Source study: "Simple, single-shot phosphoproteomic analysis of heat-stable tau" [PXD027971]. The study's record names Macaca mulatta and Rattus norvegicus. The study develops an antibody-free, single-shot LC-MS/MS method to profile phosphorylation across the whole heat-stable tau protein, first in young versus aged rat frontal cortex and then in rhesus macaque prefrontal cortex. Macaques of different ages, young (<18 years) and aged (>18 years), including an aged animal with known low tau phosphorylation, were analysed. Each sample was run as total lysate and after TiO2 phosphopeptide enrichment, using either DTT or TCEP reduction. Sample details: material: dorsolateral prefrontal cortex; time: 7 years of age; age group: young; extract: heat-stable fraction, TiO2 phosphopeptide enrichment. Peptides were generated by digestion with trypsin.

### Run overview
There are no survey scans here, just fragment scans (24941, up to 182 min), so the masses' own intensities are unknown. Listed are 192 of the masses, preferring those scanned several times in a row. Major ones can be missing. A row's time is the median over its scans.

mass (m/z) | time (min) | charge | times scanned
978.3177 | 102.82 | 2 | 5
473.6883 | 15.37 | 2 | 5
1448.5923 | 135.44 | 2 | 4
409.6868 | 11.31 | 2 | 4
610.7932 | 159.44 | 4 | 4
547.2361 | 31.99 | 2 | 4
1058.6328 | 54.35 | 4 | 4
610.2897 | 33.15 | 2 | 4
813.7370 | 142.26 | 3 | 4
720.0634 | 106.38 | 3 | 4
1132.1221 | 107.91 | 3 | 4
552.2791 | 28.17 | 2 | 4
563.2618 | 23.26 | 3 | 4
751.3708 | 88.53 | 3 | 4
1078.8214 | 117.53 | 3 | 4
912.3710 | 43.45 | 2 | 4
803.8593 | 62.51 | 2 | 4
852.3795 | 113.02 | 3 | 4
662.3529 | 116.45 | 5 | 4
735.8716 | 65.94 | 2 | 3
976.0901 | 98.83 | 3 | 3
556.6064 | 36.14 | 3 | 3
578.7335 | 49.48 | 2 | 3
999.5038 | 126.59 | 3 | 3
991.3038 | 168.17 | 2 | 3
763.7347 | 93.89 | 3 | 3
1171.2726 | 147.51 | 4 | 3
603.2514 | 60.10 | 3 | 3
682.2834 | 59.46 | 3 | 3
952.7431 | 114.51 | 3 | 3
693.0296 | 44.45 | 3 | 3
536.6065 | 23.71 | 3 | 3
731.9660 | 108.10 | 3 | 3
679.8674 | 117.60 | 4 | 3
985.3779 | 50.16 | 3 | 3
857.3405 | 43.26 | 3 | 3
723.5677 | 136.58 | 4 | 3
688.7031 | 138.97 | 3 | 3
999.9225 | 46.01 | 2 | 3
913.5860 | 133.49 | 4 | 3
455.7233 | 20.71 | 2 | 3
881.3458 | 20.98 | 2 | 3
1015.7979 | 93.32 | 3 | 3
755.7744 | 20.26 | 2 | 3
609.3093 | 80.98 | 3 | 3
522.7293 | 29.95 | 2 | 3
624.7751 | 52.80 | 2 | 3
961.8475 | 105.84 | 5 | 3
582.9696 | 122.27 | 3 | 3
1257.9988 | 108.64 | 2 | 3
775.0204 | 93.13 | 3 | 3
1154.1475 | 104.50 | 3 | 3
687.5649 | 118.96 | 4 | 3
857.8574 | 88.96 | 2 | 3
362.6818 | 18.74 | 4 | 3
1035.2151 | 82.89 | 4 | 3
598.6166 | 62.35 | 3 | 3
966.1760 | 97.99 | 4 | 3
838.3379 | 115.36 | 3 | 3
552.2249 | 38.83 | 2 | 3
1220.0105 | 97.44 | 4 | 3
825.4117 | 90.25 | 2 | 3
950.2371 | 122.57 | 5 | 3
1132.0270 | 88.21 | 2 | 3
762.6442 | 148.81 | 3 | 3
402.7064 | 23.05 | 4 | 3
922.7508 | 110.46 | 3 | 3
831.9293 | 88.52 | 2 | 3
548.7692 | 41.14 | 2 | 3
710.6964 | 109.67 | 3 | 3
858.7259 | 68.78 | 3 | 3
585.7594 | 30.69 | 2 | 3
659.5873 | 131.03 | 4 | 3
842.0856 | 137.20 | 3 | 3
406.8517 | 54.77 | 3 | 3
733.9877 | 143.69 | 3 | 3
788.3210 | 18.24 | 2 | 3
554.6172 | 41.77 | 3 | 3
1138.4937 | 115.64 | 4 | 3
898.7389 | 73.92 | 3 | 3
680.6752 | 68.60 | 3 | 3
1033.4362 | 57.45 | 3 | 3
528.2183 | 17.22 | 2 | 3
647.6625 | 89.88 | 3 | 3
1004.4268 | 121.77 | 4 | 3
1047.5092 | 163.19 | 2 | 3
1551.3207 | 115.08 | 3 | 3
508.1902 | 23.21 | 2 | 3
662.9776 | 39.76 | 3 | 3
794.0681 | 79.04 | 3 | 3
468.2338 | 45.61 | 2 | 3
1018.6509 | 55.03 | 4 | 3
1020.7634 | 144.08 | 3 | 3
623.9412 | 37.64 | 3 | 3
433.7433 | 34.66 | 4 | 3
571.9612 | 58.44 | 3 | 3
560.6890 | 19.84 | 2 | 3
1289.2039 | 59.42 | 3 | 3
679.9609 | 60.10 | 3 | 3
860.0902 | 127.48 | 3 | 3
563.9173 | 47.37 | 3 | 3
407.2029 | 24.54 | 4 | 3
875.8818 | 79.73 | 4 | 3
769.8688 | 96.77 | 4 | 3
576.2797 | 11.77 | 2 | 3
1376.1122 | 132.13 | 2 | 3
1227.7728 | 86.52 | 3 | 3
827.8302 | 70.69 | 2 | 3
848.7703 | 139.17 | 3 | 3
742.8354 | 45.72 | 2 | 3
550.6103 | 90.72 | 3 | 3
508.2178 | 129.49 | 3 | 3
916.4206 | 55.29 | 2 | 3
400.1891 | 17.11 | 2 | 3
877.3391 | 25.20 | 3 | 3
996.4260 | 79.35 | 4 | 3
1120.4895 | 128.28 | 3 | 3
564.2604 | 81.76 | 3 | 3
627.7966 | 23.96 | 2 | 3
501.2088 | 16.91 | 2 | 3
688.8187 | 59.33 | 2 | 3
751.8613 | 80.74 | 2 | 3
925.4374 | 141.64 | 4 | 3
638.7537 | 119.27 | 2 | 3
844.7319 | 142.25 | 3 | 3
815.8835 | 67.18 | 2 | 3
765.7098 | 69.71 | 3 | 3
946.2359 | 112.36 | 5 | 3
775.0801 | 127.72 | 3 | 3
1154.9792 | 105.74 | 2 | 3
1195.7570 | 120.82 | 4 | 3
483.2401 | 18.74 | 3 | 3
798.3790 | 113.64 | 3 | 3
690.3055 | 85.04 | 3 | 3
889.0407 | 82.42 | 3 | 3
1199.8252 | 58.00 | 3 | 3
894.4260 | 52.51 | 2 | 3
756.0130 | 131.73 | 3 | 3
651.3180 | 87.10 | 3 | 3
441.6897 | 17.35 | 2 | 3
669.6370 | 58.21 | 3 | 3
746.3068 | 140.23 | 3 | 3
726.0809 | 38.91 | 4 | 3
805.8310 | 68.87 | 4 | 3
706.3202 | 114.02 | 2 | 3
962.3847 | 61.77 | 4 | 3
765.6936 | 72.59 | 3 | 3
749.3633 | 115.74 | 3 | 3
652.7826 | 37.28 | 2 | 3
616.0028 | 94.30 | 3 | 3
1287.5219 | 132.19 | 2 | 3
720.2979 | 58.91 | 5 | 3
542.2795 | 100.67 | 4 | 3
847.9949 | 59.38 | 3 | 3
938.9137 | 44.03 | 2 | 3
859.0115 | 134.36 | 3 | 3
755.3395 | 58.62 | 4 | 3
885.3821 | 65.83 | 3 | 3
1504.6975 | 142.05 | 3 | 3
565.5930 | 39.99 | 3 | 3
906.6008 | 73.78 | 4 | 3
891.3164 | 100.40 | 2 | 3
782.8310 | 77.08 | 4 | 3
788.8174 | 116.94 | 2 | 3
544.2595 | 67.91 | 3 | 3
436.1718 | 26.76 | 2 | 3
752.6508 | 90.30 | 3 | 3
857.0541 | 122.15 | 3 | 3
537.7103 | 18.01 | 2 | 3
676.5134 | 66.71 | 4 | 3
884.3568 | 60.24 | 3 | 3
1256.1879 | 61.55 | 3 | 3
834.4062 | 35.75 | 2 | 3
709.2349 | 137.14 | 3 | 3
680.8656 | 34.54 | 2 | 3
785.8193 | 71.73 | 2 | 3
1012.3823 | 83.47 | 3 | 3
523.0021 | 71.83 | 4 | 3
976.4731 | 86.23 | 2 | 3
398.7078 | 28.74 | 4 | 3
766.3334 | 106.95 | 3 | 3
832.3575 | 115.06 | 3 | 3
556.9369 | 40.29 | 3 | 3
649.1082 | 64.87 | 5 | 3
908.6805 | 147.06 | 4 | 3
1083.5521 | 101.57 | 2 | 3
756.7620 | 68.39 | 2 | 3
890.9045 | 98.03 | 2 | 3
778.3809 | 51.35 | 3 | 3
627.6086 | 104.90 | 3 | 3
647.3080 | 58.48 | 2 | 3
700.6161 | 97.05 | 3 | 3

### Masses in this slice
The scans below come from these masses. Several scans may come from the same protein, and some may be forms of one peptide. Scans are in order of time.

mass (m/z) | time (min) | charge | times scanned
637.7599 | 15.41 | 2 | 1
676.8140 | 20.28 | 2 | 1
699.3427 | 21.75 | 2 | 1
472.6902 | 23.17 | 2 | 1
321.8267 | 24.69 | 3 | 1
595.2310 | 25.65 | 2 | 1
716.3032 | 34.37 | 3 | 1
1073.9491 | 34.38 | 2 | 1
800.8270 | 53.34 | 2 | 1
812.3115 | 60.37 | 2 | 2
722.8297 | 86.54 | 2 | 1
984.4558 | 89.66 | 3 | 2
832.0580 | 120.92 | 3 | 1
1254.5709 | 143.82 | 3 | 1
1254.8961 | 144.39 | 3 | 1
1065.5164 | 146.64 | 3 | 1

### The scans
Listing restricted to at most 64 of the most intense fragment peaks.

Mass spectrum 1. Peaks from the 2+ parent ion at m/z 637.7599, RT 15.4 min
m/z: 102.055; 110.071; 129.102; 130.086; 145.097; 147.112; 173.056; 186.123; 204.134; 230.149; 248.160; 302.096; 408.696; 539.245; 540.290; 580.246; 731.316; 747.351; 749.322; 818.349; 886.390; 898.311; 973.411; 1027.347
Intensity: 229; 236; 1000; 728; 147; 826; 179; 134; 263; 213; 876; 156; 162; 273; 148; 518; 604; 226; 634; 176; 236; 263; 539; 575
Interpreted peaks:
- 147.112: y1
- 248.160: y2
- 749.322: y6
- 886.390: y7
- 973.411: y8
- 580.246: y10 2+
- 173.056: b2
- 302.096: b3
- 898.311: b8
- 1027.347: b9
- 129.102: y1-H2O
- 130.086: y1-NH3
- 230.149: y2-H2O
- 731.316: y6-H2O
- 102.055: imm E
- 110.071: imm H
Sequence: DGESHEENETK
Chance of being right: 0.99

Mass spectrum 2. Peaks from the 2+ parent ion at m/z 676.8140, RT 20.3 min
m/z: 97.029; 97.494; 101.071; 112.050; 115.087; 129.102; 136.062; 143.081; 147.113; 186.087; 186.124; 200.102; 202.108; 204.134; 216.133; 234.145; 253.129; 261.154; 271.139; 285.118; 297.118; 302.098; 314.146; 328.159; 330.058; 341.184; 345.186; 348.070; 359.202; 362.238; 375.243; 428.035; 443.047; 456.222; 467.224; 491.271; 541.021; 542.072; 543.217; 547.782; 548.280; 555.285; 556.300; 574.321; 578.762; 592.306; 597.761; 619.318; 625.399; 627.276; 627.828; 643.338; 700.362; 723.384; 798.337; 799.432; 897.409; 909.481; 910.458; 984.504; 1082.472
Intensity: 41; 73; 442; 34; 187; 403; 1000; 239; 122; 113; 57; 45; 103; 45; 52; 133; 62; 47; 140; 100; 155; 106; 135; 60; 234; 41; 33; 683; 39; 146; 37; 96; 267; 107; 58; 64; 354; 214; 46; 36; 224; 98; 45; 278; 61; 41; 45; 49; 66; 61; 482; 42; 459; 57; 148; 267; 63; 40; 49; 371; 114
Interpreted peaks:
- 147.113: y1
- 234.145: y2
- 362.238: y3
- 574.321: y5
- 798.337: y7
- 897.409: y8
- 1082.472: y10
- 143.081: b2
- 271.139: b3
- 328.159: b4
- 456.222: b5
- 555.285: b6
- 129.102: y1-H2O
- 216.133: y2-H2O
- 556.300: y5-H2O
- 643.338: y6-H3PO4
- 700.362: y7-H3PO4
- 799.432: y8-H3PO4
- 984.504: y10-H3PO4
- 592.306: y12-H3PO4 2+
- 253.129: b3-H2O
- 115.087: a2
- 627.828: precursor-H3PO4 2+
- 314.146: internal QGQ
- 341.184: internal PDK
- 101.071: imm Q
Sequence: AAQGQVGS(ph)PDKSK
Chance of being right: 0.99

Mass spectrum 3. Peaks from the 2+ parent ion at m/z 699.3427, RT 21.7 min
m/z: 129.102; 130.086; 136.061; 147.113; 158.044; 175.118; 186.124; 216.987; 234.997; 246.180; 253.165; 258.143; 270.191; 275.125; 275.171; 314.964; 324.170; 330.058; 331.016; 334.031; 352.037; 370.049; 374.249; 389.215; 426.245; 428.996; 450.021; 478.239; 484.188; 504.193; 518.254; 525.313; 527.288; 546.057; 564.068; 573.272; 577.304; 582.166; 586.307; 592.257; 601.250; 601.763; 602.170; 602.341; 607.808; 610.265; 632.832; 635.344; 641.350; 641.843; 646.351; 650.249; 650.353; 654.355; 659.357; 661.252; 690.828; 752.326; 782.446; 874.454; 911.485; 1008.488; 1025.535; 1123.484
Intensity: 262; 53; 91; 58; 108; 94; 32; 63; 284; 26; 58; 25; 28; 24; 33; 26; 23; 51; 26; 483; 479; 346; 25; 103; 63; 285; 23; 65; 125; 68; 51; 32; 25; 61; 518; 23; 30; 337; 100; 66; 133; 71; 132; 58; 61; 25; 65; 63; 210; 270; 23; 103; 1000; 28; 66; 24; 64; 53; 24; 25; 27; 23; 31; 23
Interpreted peaks:
- 147.113: y1
- 275.171: y2
- 389.215: y3
- 518.254: y4
- 646.351: y5
- 874.454: y7
- 270.191: b2
- 752.326: b6
- 129.102: y1-H2O
- 130.086: y1-NH3
- 258.143: y2-NH3
- 253.165: b2-NH3
- 426.245: b4-H3PO4
- 525.313: b5-H3PO4
- 654.355: b6-H3PO4
- 782.446: b7-H3PO4
- 911.485: b8-H3PO4
- 1025.535: b9-H3PO4
- 577.304: b10-H3PO4 2+
- 650.353: precursor-H3PO4 2+
- 690.828: precursor-NH3 2+
Sequence: IRSS(ph)VEKENQK
Chance of being right: 0.60
Also possible: IRS(ph)SVEKENQK, 0.35
Localization is not certain.

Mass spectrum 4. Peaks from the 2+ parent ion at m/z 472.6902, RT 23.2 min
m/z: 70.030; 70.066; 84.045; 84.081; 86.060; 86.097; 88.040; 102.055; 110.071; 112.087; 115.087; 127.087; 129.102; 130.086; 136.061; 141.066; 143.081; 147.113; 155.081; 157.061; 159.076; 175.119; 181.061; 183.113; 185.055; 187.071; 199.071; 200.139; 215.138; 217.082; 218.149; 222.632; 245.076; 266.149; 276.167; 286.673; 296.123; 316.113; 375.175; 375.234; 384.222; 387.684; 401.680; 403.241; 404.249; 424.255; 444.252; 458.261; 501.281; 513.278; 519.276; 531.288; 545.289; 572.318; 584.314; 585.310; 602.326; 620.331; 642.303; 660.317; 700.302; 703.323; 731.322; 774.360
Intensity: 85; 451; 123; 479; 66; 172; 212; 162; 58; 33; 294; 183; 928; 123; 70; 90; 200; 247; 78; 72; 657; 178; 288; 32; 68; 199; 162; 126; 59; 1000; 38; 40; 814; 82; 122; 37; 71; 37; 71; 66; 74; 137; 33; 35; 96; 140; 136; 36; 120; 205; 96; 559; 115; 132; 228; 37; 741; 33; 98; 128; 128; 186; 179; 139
Interpreted peaks:
- 175.119: y1
- 276.167: y2
- 375.234: y3
- 700.302: y6
- 245.076: b2
- 316.113: b3
- 444.252: y4-H3PO4
- 222.632: y4-H3PO4 2+
- 531.288: y5-H3PO4
- 266.149: y5-H3PO4 2+
- 602.326: y6-H3PO4
- 88.040: a1
- 217.082: a2
- 84.045: imm E-H2O
- 102.055: imm E
- 112.087: imm R-NH3
Sequence: DEASS(ph)VTR
Chance of being right: 0.95

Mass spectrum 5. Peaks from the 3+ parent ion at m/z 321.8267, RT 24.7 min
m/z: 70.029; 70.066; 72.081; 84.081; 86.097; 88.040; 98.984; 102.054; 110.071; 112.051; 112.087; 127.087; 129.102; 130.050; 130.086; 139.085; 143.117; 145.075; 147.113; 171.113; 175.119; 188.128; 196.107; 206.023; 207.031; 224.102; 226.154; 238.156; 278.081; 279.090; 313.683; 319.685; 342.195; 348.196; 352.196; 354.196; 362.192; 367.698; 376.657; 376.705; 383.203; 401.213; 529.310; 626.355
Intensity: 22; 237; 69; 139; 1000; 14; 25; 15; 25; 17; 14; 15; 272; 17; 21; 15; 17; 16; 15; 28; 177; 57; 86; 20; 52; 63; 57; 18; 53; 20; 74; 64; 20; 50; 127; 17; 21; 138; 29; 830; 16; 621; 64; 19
Interpreted peaks:
- 175.119: y1
- 401.213: y3
- 529.310: y4
- 626.355: y5
- 313.683: y5 2+
- 171.113: b2
- 383.203: y3-H2O
- 348.196: y6-H3PO4 2+
- 376.705: y7-H3PO4 2+
- 143.117: a2
- 226.154: internal PK
- 70.066: imm P
- 84.081: imm K-NH3
- 86.097: imm L/I
- 102.054: imm E
- 112.087: imm R-NH3
Sequence: LGS(ph)PKPER
Chance of being right: 0.99

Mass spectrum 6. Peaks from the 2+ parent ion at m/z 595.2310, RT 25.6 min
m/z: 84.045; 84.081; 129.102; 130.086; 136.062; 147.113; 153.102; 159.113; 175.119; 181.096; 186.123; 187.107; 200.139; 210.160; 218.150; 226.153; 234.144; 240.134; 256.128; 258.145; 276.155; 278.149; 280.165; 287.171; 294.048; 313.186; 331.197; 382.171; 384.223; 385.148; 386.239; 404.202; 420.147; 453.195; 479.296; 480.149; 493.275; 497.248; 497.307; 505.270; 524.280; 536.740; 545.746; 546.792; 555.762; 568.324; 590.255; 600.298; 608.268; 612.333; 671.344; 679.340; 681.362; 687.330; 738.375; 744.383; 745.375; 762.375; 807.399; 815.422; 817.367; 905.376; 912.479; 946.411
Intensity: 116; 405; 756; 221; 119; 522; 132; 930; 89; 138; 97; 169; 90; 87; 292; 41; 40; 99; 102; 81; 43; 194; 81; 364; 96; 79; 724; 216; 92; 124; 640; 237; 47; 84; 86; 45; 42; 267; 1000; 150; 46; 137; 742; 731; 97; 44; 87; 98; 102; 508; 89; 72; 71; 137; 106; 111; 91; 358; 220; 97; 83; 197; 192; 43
Interpreted peaks:
- 147.113: y1
- 218.150: y2
- 386.239: y4
- 258.145: y5 2+
- 612.333: y6
- 187.107: b2
- 129.102: y1-H2O
- 130.086: y1-NH3
- 200.139: y2-H2O
- 681.362: y7-H3PO4
- 738.375: y8-H3PO4
- 905.376: y9-H3PO4
- 453.195: y9-H3PO4 2+
- 256.128: b3-H3PO4
- 480.149: b5-H3PO4
- 159.113: a2
- 240.134: internal PAA
- 84.045: imm E-H2O
- 84.081: imm K-NH3
Sequence: SVS(ph)GS(ph)PEPAAK
Chance of being right: 0.98

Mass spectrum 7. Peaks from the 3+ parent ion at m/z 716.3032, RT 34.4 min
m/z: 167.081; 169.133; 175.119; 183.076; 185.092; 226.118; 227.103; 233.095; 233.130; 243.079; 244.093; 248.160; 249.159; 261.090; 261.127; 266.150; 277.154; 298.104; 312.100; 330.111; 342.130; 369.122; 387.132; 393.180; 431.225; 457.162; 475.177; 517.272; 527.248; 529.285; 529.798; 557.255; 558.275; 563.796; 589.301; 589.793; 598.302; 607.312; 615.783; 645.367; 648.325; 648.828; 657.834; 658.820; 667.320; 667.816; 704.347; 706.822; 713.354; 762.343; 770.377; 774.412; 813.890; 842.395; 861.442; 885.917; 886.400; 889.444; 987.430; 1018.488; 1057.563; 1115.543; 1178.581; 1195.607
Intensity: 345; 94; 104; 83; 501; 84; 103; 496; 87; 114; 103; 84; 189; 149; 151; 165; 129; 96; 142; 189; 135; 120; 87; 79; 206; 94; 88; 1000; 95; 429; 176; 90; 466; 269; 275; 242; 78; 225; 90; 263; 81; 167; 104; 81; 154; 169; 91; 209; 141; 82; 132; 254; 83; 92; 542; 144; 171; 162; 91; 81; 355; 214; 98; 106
Interpreted peaks:
- 175.119: y1
- 517.272: y5
- 645.367: y6
- 774.412: y7
- 861.442: y8
- 431.225: y8 2+
- 1057.563: y10
- 529.285: y10 2+
- 706.822: y13 2+
- 261.090: b2
- 563.796: y11-H3PO4 2+
- 607.312: y12-H3PO4 2+
- 657.834: y13-H3PO4 2+
- 762.343: y14-H2O 2+
- 243.079: b2-H2O
- 330.111: b3-H2O
- 387.132: b4-H2O
- 233.095: a2
- 167.081: internal PS-H2O
- 185.092: internal PS
- 244.093: internal NE
Sequence: EMSGSNETSS(ph)PVSEKPSASR
Chance of being right: 0.95

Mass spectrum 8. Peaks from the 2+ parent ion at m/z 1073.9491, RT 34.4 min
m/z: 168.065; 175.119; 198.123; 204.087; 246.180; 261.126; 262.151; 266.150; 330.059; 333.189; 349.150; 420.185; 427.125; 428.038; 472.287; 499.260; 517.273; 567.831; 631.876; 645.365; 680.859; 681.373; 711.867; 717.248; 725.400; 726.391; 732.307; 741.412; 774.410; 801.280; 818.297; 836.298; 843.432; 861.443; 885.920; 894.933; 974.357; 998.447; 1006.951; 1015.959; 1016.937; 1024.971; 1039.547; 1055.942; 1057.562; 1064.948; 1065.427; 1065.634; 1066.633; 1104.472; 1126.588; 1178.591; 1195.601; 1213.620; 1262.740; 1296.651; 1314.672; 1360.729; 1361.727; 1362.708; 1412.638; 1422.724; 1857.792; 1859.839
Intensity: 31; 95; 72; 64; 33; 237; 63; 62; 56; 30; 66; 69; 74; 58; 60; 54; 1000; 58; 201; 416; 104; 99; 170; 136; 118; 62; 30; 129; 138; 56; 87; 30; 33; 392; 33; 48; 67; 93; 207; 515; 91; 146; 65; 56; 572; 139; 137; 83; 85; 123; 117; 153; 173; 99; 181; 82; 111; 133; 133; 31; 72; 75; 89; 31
Same neutral mass as scan 7, in a different charge state and at about the same time. Recurring here: that scan's y1, y5, y6, y7, y8 and y10.
Interpreted peaks:
- 175.119: y1
- 262.151: y2
- 333.189: y3
- 517.273: y5
- 645.365: y6
- 774.410: y7
- 861.443: y8
- 1057.562: y10
- 1412.638: y13
- 499.260: y5-H2O
- 843.432: y8-H2O
- 1039.547: y10-H2O
- 1126.588: y11-H3PO4
- 1213.620: y12-H3PO4
- 1314.672: y13-H3PO4
- 717.248: b7-H2O
- 818.297: b8-H2O
- 1024.971: precursor-H3PO4 2+
- 1064.948: precursor-H2O 2+
- 1065.427: precursor-NH3 2+
Sequence: EMSGSNETSS(ph)PVSEKPSASR
Chance of being right: 0.95

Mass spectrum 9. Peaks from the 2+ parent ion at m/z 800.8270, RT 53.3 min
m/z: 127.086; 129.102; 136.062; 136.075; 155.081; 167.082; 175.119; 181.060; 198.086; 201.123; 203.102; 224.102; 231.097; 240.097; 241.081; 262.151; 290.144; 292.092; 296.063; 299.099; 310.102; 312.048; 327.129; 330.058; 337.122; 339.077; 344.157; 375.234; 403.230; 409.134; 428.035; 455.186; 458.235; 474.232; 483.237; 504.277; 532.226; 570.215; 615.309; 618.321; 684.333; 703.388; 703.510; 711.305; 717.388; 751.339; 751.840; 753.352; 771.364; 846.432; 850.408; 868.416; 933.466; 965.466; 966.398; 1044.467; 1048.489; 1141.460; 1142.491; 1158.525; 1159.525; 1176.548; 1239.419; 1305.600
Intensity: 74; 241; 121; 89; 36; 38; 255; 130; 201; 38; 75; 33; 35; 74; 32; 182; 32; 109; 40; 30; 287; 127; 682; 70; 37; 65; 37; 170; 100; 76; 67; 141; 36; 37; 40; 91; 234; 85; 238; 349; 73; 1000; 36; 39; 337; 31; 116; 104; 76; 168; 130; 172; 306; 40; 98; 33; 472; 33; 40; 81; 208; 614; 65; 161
Interpreted peaks:
- 175.119: y1
- 262.151: y2
- 375.234: y3
- 504.277: y4
- 618.321: y5
- 717.388: y6
- 846.432: y7
- 933.466: y8
- 1048.489: y9
- 1176.548: y10
- 1305.600: y11
- 296.063: b2
- 458.235: y8-H2O 2+
- 1159.525: y10-NH3
- 198.086: b2-H3PO4
- 327.129: b3-H3PO4
- 455.186: b4-H3PO4
- 570.215: b5-H3PO4
- 751.840: precursor-H3PO4 2+
- 201.123: internal LS
Sequence: S(ph)QEQDSEVNELSR
Chance of being right: 0.99

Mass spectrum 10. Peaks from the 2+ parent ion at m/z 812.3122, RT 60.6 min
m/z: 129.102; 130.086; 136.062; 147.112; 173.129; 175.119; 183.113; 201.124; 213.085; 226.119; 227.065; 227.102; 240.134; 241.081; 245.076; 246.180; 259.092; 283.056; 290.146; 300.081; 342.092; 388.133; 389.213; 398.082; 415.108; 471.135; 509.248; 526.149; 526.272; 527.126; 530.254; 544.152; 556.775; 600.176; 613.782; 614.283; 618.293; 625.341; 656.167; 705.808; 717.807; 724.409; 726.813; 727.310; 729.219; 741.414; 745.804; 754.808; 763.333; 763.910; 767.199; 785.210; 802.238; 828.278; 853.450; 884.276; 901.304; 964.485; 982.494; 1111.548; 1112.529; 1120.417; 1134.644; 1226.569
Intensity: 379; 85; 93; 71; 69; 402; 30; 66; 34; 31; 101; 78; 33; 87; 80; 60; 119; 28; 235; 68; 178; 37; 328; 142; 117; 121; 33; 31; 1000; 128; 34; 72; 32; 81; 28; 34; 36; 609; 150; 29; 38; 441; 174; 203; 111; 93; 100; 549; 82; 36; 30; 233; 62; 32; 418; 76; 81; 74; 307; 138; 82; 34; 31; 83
Interpreted peaks:
- 175.119: y1
- 290.146: y2
- 389.213: y3
- 526.272: y4
- 625.341: y5
- 724.409: y6
- 853.450: y7
- 982.494: y8
- 1226.569: y10
- 613.782: y10 2+
- 509.248: y4-NH3
- 964.485: y8-H2O
- 705.808: y12-H3PO4 2+
- 300.081: b3-H3PO4
- 415.108: b4-H3PO4
- 544.152: b5-H3PO4
- 802.238: b7-H3PO4
- 901.304: b8-H3PO4
- 227.065: internal DE-H2O
- 241.081: internal EE-H2O
- 245.076: internal DE
- 259.092: internal EE
- 388.133: internal EEE
- 614.283: y10 2+ M+1
Sequence: DS(ph)DDEEEVVHVDR
Chance of being right: 0.99

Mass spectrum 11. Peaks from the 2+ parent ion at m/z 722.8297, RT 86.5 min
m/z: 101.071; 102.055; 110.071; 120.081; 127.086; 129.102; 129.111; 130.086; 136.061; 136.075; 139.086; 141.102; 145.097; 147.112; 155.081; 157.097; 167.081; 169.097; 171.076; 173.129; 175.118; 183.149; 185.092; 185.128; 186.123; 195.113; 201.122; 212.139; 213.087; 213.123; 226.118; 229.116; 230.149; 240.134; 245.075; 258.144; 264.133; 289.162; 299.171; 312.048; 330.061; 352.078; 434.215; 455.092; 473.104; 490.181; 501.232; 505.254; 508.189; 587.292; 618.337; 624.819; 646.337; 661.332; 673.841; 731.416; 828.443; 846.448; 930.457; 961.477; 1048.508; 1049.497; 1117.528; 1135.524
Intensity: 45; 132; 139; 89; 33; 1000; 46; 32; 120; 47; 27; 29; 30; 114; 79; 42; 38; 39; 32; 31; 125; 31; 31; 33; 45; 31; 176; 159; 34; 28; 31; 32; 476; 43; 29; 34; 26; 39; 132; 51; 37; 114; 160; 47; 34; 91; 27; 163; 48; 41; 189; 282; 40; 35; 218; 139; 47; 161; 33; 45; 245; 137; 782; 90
Interpreted peaks:
- 175.118: y1
- 434.215: y4
- 505.254: y5
- 618.337: y6
- 731.416: y7
- 846.448: y8
- 961.477: y9
- 1048.508: y10
- 230.149: b2
- 828.443: y8-H2O
- 1117.528: y11-H3PO4
- 212.139: b2-H2O
- 213.123: b2-NH3
- 299.171: b3-H3PO4
- 501.232: b5-H3PO4
- 673.841: precursor-H3PO4 2+
- 185.128: internal LA
- 201.122: internal DL-CO
- 229.116: internal DL
- 129.111: imm R
Sequence: TKS(ph)SDDLLAGMAR
Chance of being right: 0.98

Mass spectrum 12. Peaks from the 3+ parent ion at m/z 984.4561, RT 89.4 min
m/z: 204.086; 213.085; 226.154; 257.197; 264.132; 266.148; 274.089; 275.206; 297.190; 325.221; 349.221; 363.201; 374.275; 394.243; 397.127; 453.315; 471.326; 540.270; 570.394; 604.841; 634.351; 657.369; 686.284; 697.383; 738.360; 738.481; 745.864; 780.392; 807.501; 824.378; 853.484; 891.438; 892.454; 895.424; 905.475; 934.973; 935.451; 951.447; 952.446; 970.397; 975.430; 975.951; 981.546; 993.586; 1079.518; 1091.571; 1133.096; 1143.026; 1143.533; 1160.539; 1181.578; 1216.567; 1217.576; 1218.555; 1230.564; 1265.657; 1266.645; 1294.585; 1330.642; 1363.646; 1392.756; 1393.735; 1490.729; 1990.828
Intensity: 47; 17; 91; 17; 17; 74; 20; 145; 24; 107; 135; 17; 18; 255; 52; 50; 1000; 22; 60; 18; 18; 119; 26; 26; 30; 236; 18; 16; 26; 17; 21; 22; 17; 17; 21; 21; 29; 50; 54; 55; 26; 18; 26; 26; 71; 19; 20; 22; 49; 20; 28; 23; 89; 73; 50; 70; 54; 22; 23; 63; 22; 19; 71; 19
Interpreted peaks:
- 275.206: y2
- 374.275: y3
- 471.326: y4
- 570.394: y5
- 738.481: y7
- 905.475: y8
- 1091.571: y9
- 1490.729: y13
- 745.864: y13 2+
- 226.154: b2
- 394.243: b4
- 951.447: b9
- 1079.518: b10
- 540.270: b10 2+
- 257.197: y2-H2O
- 453.315: y4-H2O
- 807.501: y8-H3PO4
- 993.586: y9-H3PO4
- 604.841: y11-H3PO4 2+
- 1392.756: y13-H3PO4
- 780.392: y14-H3PO4 2+
- 1230.564: y22-H3PO4 2+
- 657.369: b7-H3PO4
- 853.484: b9-H3PO4
- 981.546: b10-H3PO4
- 1363.646: b13-H3PO4
- 266.148: internal PPA
- 325.221: internal PVK
- 363.201: internal PPAP
- 686.284: internal PPS(ph)PVQ
- 952.446: b9 M+1
Sequence: KPPAPPS(ph)PVQSQS(ph)PSTNWS(ph)PAVPVKK
Chance of being right: 0.95
Also possible: KPPAPPS(ph)PVQS(ph)QSPSTNWS(ph)PAVPVKK, 0.05
Localization is not certain.

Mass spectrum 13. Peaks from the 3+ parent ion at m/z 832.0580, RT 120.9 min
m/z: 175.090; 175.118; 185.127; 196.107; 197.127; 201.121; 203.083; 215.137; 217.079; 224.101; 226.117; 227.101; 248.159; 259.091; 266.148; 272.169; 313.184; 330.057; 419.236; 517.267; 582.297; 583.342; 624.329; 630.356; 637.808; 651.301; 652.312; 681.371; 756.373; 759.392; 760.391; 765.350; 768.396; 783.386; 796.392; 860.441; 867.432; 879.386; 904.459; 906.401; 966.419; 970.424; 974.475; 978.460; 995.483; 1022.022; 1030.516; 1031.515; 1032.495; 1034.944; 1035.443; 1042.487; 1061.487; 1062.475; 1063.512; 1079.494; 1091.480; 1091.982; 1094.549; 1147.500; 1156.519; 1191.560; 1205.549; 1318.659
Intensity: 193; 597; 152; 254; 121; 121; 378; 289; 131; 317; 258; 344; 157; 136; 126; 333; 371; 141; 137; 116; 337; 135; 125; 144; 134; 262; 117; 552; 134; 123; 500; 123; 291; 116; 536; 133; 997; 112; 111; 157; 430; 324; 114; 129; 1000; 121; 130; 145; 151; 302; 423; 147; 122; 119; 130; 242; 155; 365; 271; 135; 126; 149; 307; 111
Interpreted peaks:
- 175.118: y1
- 272.169: y2
- 419.236: y3
- 582.297: y4
- 681.371: y5
- 796.392: y6
- 867.432: y7
- 995.483: y8
- 1094.549: y9
- 651.301: b6
- 765.350: b7
- 879.386: b8
- 966.419: b9
- 1079.494: b10
- 978.460: y8-NH3
- 759.392: y14-H3PO4 2+
- 970.424: y17-NH3 2+
- 1061.487: b10-H2O
- 1062.475: b10-NH3
- 1205.549: b12-H3PO4
- 201.121: a2
- 197.127: internal PV
Sequence: LDDGHLNNSLGS(ph)PVQADVYFPR
Chance of being right: 0.90

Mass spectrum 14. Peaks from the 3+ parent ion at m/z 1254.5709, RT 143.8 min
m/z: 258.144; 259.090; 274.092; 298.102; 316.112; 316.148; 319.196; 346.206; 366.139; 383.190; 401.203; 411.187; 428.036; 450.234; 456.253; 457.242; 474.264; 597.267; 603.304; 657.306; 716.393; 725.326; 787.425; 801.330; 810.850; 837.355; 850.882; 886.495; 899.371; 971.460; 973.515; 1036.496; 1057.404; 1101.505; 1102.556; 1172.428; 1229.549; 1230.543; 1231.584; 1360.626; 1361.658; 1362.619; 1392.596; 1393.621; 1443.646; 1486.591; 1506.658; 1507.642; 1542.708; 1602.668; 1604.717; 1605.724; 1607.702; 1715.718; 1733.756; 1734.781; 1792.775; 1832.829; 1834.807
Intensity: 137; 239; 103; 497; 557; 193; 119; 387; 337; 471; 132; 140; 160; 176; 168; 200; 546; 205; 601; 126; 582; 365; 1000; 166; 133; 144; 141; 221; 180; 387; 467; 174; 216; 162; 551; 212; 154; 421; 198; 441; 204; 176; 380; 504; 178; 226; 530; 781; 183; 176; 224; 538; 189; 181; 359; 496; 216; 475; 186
Interpreted peaks:
- 346.206: y3
- 474.264: y4
- 603.304: y5
- 716.393: y6
- 787.425: y7
- 886.495: y8
- 973.515: y9
- 1102.556: y10
- 1604.717: y14
- 1733.756: y15
- 1832.829: y16
- 1057.404: b10
- 1172.428: b11
- 1486.591: b14
- 258.144: y2-NH3
- 456.253: y4-H2O
- 457.242: y4-NH3
- 899.371: b17-H2O 2+
- 259.090: internal EE
- 316.148: internal ESV
- 1605.724: y14 M+1
Sequence: VTSRGSNS(ph)GMDSNIDLTIVEDEEEESVALEQAQK selected as M+1
Chance of being right: 0.30
Also possible: VTSRGS(ph)NSGMDSNIDLTIVEDEEEESVALEQAQK selected as M+1, 0.25; VTS(ph)RGSNSGMDSNIDLTIVEDEEEESVALEQAQK selected as M+1, 0.25; VT(ph)SRGSNSGMDSNIDLTIVEDEEEESVALEQAQK selected as M+1, 0.10
Localization is not certain.

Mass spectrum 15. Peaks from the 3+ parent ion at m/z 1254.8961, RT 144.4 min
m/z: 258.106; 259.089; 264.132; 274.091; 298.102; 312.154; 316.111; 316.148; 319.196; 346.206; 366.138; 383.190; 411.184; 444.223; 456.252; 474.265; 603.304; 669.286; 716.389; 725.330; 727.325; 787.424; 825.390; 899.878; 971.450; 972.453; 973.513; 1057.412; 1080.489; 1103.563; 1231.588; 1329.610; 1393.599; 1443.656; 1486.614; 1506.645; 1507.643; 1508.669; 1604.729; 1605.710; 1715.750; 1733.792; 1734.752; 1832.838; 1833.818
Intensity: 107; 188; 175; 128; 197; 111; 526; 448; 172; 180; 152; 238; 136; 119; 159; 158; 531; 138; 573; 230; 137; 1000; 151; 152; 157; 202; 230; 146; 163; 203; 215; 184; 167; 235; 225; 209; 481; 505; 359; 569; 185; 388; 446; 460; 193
Interpreted peaks:
- 346.206: y3
- 474.265: y4
- 603.304: y5
- 716.389: y6
- 787.424: y7
- 973.513: y9
- 1604.729: y14
- 1733.792: y15
- 1832.838: y16
- 1057.412: b10
- 1486.614: b14
- 456.252: y4-H2O
- 1715.750: y15-H2O
- 899.878: b17-NH3 2+
- 1734.752: b32-H2O 2+
- 258.106: internal EQ
- 259.089: internal EE
- 316.148: internal ESV
Sequence: VTSRGSNS(ph)GMDSNIDLTIVEDEEEESVALEQAQK selected as M+2
Chance of being right: 0.25
Also possible: VTSRGS(ph)NSGMDSNIDLTIVEDEEEESVALEQAQK selected as M+2, 0.25; VTS(ph)RGSNSGMDSNIDLTIVEDEEEESVALEQAQK selected as M+2, 0.20; VT(ph)SRGSNSGMDSNIDLTIVEDEEEESVALEQAQK selected as M+2, 0.10; something unlisted, 0.20
Localization is not certain.

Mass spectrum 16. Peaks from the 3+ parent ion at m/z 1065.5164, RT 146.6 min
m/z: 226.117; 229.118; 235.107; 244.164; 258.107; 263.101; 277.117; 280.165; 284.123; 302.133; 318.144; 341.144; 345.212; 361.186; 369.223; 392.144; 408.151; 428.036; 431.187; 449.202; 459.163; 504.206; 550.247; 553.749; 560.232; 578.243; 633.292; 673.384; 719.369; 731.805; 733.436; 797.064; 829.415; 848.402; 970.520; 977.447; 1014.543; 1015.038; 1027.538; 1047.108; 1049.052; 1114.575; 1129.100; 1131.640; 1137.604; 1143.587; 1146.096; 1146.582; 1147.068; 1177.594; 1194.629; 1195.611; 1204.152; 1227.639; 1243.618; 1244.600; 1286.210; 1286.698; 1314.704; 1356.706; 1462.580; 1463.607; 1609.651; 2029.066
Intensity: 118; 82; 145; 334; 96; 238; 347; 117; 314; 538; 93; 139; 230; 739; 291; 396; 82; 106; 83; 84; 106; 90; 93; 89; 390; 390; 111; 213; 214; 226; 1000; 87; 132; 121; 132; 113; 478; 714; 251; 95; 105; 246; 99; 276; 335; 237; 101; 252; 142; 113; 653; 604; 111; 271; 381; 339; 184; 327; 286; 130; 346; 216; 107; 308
Interpreted peaks:
- 244.164: y2
- 345.212: y3
- 673.384: y7
- 970.520: y10
- 1027.538: y11
- 1114.575: y12
- 1227.639: y13
- 1356.706: y14
- 1014.543: y20 2+
- 1146.582: y22 2+
- 1243.618: y24 2+
- 302.133: b3
- 449.202: b4
- 578.243: b5
- 1049.052: y21-H3PO4 2+
- 1146.096: y23-H3PO4 2+
- 1194.629: y24-H3PO4 2+
- 284.123: b3-H2O
- 431.187: b4-H2O
- 560.232: b5-H2O
- 550.247: a5
- 226.117: internal GPA
- 258.107: internal AEG
- 392.144: internal DFE
- 459.163: internal PPPS(ph)
- 1015.038: y20 2+ M+1
Sequence: SVDFEMPPPS(ph)PPLNLHELSGPAEGASLTPK
Chance of being right: 0.90

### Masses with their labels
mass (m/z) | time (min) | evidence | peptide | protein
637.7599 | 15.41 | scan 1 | DGESHEENETK | CAVIN2
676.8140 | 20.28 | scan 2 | AAQGQVGS(ph)PDKSK | SRCIN1
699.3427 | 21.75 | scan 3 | IRSS(ph)VEKENQK (site uncertain) | PPIG
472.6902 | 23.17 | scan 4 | DEASS(ph)VTR | E3 ligase CCCH-type zinc finger domain-containing protein (G7NPH6)
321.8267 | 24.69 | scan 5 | LGS(ph)PKPER | E3 ligase CCCH-type zinc finger domain-containing protein (G7NPH6)
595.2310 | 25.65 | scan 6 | SVS(ph)GS(ph)PEPAAK | SRRM1
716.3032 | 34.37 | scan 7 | EMSGSNETSS(ph)PVSEKPSASR | SRCIN1
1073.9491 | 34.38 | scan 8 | EMSGSNETSS(ph)PVSEKPSASR | SRCIN1
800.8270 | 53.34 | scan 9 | S(ph)QEQDSEVNELSR | E3 ligase CCCH-type zinc finger domain-containing protein (G7NPH6)
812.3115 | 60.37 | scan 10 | DS(ph)DDEEEVVHVDR | Stx1b
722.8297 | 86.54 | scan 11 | TKS(ph)SDDLLAGMAR | Uncharacterized protein (G7N3F4)
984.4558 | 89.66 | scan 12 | KPPAPPS(ph)PVQSQS(ph)PSTNWS(ph)PAVPVKK (site uncertain) | SRRM1
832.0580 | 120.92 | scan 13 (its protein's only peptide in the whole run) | LDDGHLNNSLGS(ph)PVQADVYFPR | LGALSL (rests on one peptide)
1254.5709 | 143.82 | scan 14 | VTSRGSNS(ph)GMDSNIDLTIVEDEEEESVALEQAQK selected as M+1 (site uncertain) | CAVIN2
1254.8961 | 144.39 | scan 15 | VTSRGSNS(ph)GMDSNIDLTIVEDEEEESVALEQAQK selected as M+2 (only a guess) | CAVIN2, if the peptide is right
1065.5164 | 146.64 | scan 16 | SVDFEMPPPS(ph)PPLNLHELSGPAEGASLTPK | SRCIN1

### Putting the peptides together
- Scans 1 and 14: 2 peptides of Caveolae associated protein 2 (CAVIN2, F7BLE8). These scans cover residues 304-314 and 359-392 of its 425 residues. Scan 15 may belong here too.
- Scans 2, 7, 8 and 16: 3 peptides of SRC kinase signaling inhibitor 1 (SRCIN1, F7AKD9). These scans cover residues 947-976, 1461-1473 and 1496-1515 of its 1533 residues.
- Scans 4, 5 and 9: 3 peptides of E3 ligase CCCH-type zinc finger domain-containing protein (EGK_13101, G7NPH6). These scans cover residues 77-89, 113-120 and 889-896 of its 976 residues.
- Scans 6 and 12: 2 peptides of Serine/arginine repetitive matrix protein 1 (SRRM1, F7FWH8). These scans cover residues 754-790 of its 906 residues.